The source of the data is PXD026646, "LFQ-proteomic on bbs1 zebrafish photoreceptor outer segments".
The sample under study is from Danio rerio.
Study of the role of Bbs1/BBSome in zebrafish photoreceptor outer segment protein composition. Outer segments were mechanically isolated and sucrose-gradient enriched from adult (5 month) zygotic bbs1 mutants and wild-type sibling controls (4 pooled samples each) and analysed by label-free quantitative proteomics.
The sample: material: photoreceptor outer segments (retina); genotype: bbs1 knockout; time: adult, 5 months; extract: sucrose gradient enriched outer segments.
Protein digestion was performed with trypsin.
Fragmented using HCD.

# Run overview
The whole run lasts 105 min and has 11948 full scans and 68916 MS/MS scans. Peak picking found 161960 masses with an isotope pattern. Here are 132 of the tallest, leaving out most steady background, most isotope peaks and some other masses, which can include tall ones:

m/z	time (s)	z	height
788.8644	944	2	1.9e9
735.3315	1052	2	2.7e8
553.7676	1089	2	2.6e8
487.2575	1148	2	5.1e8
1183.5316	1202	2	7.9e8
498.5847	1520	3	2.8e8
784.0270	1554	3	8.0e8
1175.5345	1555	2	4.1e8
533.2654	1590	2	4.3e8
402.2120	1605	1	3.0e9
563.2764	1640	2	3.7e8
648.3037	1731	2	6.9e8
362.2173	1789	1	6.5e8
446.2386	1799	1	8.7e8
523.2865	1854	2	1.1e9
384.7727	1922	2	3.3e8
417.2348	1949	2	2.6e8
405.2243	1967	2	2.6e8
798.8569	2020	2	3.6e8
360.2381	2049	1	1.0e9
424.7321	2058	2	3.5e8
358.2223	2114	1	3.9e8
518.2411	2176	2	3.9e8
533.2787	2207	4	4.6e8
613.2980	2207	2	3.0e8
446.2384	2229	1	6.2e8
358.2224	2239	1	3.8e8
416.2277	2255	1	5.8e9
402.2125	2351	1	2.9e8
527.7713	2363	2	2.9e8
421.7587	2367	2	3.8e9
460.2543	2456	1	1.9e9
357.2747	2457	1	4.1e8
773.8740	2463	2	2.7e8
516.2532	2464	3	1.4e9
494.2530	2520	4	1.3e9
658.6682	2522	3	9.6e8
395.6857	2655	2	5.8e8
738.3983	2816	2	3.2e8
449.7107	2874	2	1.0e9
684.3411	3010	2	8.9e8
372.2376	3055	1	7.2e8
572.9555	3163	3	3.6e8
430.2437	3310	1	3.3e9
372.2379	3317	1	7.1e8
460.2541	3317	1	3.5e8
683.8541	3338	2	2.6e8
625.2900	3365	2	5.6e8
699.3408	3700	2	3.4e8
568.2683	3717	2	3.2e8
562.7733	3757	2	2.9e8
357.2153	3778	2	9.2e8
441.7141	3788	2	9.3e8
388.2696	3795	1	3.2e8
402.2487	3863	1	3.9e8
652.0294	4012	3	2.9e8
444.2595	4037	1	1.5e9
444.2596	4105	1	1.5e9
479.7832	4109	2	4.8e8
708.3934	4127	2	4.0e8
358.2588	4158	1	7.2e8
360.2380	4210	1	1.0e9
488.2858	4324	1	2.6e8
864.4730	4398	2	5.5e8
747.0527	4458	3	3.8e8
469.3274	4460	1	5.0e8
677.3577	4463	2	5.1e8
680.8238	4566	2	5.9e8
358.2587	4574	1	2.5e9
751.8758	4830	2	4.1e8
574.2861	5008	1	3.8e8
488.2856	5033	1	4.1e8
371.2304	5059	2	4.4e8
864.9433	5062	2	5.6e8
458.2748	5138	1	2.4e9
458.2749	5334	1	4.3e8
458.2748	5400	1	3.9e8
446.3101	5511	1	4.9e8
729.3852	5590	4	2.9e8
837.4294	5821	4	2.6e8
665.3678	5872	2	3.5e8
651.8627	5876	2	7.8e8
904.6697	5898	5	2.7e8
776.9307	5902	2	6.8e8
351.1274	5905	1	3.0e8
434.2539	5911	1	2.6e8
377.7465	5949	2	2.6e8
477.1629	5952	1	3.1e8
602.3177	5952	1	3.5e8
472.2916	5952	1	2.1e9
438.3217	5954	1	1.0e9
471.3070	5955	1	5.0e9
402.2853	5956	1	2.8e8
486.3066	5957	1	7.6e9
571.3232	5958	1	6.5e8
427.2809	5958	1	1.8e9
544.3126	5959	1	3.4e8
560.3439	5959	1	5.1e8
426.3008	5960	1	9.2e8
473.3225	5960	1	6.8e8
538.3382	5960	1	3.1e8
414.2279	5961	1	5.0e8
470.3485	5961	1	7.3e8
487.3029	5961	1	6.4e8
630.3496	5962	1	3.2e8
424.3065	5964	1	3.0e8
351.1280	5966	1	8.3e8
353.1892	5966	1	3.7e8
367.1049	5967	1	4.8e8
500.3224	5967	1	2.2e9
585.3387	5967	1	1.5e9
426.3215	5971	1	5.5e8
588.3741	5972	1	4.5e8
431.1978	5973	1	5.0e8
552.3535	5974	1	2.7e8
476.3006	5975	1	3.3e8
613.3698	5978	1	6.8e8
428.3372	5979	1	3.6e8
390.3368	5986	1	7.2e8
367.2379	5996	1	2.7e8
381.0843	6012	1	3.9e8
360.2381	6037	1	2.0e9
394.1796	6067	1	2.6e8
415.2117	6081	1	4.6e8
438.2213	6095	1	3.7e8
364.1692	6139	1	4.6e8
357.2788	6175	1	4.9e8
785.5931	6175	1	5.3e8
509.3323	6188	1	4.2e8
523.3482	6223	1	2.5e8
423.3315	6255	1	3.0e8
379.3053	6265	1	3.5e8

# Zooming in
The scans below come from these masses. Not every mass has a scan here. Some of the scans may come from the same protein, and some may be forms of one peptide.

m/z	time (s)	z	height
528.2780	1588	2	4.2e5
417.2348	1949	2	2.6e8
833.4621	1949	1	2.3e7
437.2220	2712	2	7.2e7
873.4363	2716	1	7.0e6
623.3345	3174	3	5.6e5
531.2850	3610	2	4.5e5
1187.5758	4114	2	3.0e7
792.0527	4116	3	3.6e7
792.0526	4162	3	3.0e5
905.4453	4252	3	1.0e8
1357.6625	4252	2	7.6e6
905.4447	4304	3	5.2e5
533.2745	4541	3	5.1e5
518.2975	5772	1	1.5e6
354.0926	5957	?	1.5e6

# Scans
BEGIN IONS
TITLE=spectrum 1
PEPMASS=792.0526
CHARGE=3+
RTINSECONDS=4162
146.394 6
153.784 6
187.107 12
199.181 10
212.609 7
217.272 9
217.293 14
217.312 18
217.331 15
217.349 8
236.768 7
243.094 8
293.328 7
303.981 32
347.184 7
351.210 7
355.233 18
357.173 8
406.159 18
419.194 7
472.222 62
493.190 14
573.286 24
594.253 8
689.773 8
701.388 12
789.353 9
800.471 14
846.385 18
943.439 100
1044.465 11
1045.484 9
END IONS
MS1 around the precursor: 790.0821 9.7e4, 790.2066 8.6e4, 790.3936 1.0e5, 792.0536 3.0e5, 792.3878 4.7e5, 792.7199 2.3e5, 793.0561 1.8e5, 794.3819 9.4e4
Labelled peaks:
199.181 a2
355.233 b3
472.222 y9++
573.286 y5
701.388 b6
789.353 y7
800.471 b7
846.385 y8
943.439 y9
1044.465 y10
Possible identities:
#1 LLQFAQVGDASAETPGSEPEAEK 90%
Source protein: Zgc:56548 (rom1b, Q7ZWC5)

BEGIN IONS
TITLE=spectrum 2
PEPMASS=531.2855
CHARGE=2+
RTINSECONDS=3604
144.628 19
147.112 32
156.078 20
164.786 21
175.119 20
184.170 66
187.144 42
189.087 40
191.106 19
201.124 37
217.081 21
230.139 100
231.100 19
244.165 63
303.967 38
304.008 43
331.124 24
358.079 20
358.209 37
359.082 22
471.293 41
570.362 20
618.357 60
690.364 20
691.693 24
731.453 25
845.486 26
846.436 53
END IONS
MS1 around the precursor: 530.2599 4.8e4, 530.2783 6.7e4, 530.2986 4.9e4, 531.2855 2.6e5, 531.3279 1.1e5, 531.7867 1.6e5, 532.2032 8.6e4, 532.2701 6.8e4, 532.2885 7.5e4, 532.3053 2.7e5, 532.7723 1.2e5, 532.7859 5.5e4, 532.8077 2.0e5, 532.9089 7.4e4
Labelled peaks:
147.112 y1
189.087 a2
217.081 b2
244.165 y2
331.124 b3
358.209 y3
471.293 y4
618.357 y5
731.453 y6
845.486 y7
Possible identities:
#1 DTNLFLNPK 99%
Source protein: Mannosyl-oligosaccharide glucosidase isoform X1 (mogs, A0AC58JCS0)

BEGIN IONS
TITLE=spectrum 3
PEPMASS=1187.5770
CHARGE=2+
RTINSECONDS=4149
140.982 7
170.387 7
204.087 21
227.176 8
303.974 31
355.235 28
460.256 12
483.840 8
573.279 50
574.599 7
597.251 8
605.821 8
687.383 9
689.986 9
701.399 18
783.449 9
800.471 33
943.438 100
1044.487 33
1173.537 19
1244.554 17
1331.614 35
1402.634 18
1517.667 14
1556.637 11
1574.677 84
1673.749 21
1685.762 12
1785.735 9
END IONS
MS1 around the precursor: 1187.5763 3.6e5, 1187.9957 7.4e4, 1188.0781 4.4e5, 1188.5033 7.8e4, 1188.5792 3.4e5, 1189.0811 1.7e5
Same neutral mass as scan 1, in a different charge state and at about the same time. Recurring here: that scan's b3, b6, b7, y5, y9 and y10.
Labelled peaks:
227.176 b2
355.235 b3
460.256 LQFA internal
573.279 y5
597.251 PGSEPE internal
701.399 b6
783.449 b7-NH3
800.471 b7
943.438 y9
1044.487 y10
1173.537 y11
1244.554 y12
1331.614 y13
1402.634 y14
1517.667 y15
1574.677 y16
1673.749 y17
Possible identities:
#1 LLQFAQVGDASAETPGSEPEAEK 99%
Source protein: Zgc:56548 (rom1b, Q7ZWC5)

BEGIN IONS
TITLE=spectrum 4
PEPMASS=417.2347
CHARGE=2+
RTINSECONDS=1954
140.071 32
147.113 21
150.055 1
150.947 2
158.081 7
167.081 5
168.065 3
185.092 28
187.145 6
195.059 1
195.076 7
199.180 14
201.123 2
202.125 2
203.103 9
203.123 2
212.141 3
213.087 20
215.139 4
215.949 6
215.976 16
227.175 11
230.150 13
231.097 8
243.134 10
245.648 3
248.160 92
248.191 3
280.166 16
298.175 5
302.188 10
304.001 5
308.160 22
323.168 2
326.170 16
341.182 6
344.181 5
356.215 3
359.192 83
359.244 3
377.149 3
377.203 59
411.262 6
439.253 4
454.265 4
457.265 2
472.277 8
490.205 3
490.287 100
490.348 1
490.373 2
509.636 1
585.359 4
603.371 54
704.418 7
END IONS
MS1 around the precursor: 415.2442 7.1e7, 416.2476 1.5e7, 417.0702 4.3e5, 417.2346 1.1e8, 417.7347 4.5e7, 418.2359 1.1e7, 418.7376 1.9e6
Labelled peaks:
147.113 y1
187.145 TL-CO internal
199.180 LL-CO internal
203.103 a2
213.087 b2-H2O
215.139 TL internal
227.175 LL internal
230.150 y2-H2O
231.097 b2
243.134 LE internal
245.648 y4++
248.160 y2
302.188 y5++
326.170 b3-H2O
344.181 b3
356.215 LLE internal
359.192 y3-H2O
377.203 y3
439.253 b4-H2O
457.265 b4
472.277 y4-H2O
490.287 y4
585.359 y5-H2O
603.371 y5
704.418 y6
Possible identities:
#1 ETLLETK 99%
Source protein: Zgc:56548 (rom1b, Q7ZWC5)

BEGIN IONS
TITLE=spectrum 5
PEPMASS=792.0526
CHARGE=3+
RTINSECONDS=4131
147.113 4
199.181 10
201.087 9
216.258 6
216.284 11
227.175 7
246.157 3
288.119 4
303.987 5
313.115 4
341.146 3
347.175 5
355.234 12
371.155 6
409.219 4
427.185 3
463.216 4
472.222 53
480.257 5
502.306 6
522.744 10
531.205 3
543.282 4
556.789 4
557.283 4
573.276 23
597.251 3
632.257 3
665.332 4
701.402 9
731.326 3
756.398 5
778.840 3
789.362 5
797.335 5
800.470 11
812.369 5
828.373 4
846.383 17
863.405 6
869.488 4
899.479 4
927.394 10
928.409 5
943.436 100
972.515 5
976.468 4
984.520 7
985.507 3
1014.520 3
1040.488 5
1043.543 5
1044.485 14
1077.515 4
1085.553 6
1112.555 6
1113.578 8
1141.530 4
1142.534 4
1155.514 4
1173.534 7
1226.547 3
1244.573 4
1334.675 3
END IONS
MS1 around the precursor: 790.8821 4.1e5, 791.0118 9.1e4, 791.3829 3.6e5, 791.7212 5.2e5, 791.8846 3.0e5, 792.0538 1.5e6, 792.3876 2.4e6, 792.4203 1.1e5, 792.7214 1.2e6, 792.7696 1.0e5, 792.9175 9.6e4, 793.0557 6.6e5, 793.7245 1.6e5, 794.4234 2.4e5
The same precursor as scan 1. Recurring here: scan 1's b3, b6, b7, y7, y8, y9, y9++ and y10.
Labelled peaks:
147.113 y1
199.181 a2
201.087 AE internal
227.175 b2
288.119 SAE internal
355.234 b3
371.155 PGSE internal
427.185 EPEA internal
463.216 y9-H2O++
472.222 y9++
502.306 b4
522.744 y10++
597.251 PGSEPE internal
701.402 b6
778.840 y16-H2O++
789.362 y7
800.470 b7
828.373 y8-H2O
846.383 y8
928.409 y19-NH3++
943.436 y9
972.515 b9
1043.543 b10
1044.485 y10
1155.514 y11-H2O
1173.534 y11
1226.547 y12-H2O
1244.573 y12
Possible identities:
#1 LLQFAQVGDASAETPGSEPEAEK 99%
Source protein: Zgc:56548 (rom1b, Q7ZWC5)

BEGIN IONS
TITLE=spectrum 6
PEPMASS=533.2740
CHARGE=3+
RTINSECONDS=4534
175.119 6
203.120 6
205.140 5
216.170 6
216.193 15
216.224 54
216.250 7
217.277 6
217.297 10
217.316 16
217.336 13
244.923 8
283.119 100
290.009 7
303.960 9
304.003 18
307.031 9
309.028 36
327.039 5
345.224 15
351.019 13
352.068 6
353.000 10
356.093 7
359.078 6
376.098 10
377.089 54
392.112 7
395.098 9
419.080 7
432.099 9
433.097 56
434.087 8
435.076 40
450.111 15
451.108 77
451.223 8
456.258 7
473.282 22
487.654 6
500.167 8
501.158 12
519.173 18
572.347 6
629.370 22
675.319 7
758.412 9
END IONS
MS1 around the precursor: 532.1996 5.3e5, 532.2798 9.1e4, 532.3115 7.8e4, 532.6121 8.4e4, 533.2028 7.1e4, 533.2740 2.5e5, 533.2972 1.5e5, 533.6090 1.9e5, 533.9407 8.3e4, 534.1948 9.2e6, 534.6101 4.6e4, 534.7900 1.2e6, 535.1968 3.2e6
Labelled peaks:
175.119 y1
203.120 a2
345.224 y3
456.258 y4-NH3
473.282 y4
572.347 y5
629.370 y6
675.319 b6-H2O
758.412 y7
Possible identities:
#1 MVM[Oxidation]TLTFEGVQAVR 65%
#2 M[Oxidation]VMTLTFEGVQAVR 25%
The site of the modification is ambiguous.
Source protein: Brain-type fatty acid-binding protein (fabp7a, Q9I8N9)

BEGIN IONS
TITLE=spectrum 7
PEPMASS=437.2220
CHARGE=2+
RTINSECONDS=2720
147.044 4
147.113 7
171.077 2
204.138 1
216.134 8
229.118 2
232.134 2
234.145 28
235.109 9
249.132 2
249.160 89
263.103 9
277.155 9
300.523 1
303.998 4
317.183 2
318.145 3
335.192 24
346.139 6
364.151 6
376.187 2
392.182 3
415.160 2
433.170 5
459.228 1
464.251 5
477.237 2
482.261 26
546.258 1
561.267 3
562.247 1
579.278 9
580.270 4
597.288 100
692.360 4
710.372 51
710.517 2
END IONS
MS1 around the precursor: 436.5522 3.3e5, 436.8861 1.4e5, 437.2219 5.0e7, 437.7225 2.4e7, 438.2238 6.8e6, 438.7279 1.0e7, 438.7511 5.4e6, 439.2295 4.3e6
Labelled peaks:
147.113 y1
216.134 y2-H2O
229.118 LD internal
234.145 y2
235.109 DF-CO internal
249.160 a2
263.103 DF internal
277.155 b2
317.183 y3-H2O
335.192 y3
346.139 DFT-H2O internal
364.151 DFT internal
376.187 LDF internal
392.182 b3
464.251 y4-H2O
477.237 LDFT internal
482.261 y4
579.278 y5-H2O
597.288 y5
692.360 y6-H2O
710.372 y6
Possible identities:
#1 YLDFTSK 99%
Source protein: Zgc:56548 (rom1b, Q7ZWC5)

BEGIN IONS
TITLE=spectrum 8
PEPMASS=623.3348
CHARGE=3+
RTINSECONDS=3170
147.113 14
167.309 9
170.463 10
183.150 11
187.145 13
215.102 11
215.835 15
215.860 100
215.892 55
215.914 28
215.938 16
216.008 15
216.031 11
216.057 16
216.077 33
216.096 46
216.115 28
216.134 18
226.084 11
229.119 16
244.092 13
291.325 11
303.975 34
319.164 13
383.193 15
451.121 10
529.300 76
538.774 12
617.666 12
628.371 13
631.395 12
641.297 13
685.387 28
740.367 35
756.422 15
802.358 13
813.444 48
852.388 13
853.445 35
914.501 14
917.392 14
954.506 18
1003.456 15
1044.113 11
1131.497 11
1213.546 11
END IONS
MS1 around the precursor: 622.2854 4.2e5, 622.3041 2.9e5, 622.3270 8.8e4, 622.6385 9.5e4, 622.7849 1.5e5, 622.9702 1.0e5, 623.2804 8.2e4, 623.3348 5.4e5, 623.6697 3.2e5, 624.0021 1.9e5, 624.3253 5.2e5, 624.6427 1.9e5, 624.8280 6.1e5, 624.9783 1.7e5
Labelled peaks:
147.113 y1
319.164 y3
383.193 PIGD internal
529.300 y5
617.666 parent-NH3+++
628.371 y6
641.297 b6
685.387 y7
740.367 b7
756.422 y8
813.444 y9
853.445 b8
914.501 y10
954.506 b9
Possible identities:
#1 GSQRPDVLTTGAGVPIGDK 99%
Source protein: Catalase (cat, Q9PT92)

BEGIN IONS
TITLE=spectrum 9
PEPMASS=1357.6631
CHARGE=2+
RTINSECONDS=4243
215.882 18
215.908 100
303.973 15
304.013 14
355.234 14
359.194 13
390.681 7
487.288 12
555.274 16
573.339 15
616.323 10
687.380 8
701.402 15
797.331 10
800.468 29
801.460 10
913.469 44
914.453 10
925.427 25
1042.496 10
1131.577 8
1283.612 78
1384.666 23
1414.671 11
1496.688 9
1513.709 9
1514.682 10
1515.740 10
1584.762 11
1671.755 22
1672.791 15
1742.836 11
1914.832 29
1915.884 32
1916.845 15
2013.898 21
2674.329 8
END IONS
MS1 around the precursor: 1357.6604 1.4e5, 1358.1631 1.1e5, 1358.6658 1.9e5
Relative to scan 3, the neutral mass is about 340.17 Da heavier. The peaks in common include that scan's b3, b6 and b7. Moved by the same mass: scan 3's y5 to 913.469 (y9 here), y9 to 1283.612 (y13 here), y10 to 1384.666 (y14 here), y11 to 1513.709 (y15 here), y13 to 1671.755 (y17 here).
Labelled peaks:
355.234 b3
359.194 y4
487.288 y5
555.274 PEAEK internal
573.339 b5
616.323 y6
687.380 y7
701.402 b6
800.468 b7
913.469 y9
1042.496 y10
1283.612 y13
1384.666 y14
1414.671 b14-NH3
1496.688 y15-NH3
1513.709 y15
1584.762 y16
1671.755 y17
1672.791 b17
1742.836 y18
1914.832 y20
2013.898 y21
Possible identities:
#1 LLQFAQVGDASAETPGSEPEAEKPATA 99%
Source protein: Zgc:56548 (rom1b, Q7ZWC5)

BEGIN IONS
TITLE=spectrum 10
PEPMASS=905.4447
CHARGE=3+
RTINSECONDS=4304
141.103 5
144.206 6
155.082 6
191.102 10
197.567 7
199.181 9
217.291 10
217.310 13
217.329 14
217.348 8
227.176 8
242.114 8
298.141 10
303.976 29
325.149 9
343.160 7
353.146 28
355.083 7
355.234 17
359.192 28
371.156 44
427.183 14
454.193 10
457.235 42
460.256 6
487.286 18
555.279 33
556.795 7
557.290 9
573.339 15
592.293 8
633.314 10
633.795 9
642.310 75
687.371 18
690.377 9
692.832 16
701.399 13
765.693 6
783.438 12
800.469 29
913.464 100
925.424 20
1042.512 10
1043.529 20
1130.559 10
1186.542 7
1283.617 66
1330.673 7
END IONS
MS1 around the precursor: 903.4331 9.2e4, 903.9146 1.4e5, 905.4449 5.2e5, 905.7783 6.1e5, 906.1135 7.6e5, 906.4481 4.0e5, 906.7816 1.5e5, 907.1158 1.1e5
The same neutral mass as scan 9, in a different charge state. Shared peaks include that scan's b6, b7, y4, y5, y7, y9, y10 and y13.
Labelled peaks:
155.082 PG internal
191.102 y2
199.181 a2
227.176 b2
242.114 PGS internal
298.141 PEA internal
343.160 VGDA internal
355.234 b3
359.192 y4
371.156 PGSE internal
427.183 EPEA internal
457.235 y9++
460.256 LQFA internal
487.286 y5
555.279 PEAEK internal
573.339 b5
633.314 y13-H2O++
633.795 y13-NH3++
642.310 y13++
687.371 y7
692.832 y14++
701.399 b6
783.438 b7-NH3
800.469 b7
913.464 y9
1042.512 y10
1283.617 y13
1330.673 b13
Possible identities:
#1 LLQFAQVGDASAETPGSEPEAEKPATA 99%
Source protein: Zgc:56548 (rom1b, Q7ZWC5)

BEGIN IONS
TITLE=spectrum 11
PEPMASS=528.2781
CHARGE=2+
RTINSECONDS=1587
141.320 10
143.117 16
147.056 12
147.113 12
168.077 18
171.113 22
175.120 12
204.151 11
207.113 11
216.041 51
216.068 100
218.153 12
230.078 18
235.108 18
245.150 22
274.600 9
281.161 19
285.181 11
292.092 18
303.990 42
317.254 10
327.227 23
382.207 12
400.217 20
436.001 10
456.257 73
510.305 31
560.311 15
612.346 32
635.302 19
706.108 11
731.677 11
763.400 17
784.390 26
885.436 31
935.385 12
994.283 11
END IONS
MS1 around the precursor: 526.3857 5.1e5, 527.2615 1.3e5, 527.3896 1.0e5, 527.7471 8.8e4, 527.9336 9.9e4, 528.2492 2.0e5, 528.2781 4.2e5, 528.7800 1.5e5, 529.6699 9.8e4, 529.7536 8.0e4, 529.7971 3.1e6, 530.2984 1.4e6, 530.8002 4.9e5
Labelled peaks:
143.117 a2
171.113 b2
175.120 y1
230.078 GDG internal
456.257 y4
612.346 y6
784.390 b9
885.436 y9
Possible identities:
#1 VATGDGVPSPR 99%
Source protein: Mannosyl-oligosaccharide glucosidase isoform X1 (mogs, A0AC58JCS0)

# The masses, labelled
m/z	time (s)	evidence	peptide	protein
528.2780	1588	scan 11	VATGDGVPSPR	mogs
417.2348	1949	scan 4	ETLLETK	rom1b
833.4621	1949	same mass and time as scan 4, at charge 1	ETLLETK	rom1b
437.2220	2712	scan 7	YLDFTSK	rom1b
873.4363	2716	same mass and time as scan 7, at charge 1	YLDFTSK	rom1b
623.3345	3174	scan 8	GSQRPDVLTTGAGVPIGDK	cat
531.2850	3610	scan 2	DTNLFLNPK	mogs
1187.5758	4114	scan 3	LLQFAQVGDASAETPGSEPEAEK	rom1b
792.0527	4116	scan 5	LLQFAQVGDASAETPGSEPEAEK	rom1b
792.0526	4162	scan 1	LLQFAQVGDASAETPGSEPEAEK	rom1b
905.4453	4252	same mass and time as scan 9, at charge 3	LLQFAQVGDASAETPGSEPEAEKPATA	rom1b
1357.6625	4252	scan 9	LLQFAQVGDASAETPGSEPEAEKPATA	rom1b
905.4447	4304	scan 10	LLQFAQVGDASAETPGSEPEAEKPATA	rom1b
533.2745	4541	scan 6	MVM[Oxidation]TLTFEGVQAVR (site uncertain)	fabp7a
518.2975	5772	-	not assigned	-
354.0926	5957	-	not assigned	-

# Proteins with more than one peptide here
- Scans 1, 3, 4, 5, 7, 9 and 10: 4 peptides of Zgc:56548 (rom1b, Q7ZWC5). These scans cover residues 184-190, 314-320 and 326-352 of its 352 residues.
- Scans 2 and 11: 2 peptides of Mannosyl-oligosaccharide glucosidase isoform X1 (mogs, A0AC58JCS0). These scans cover residues 8-18 and 562-570 of its 841 residues.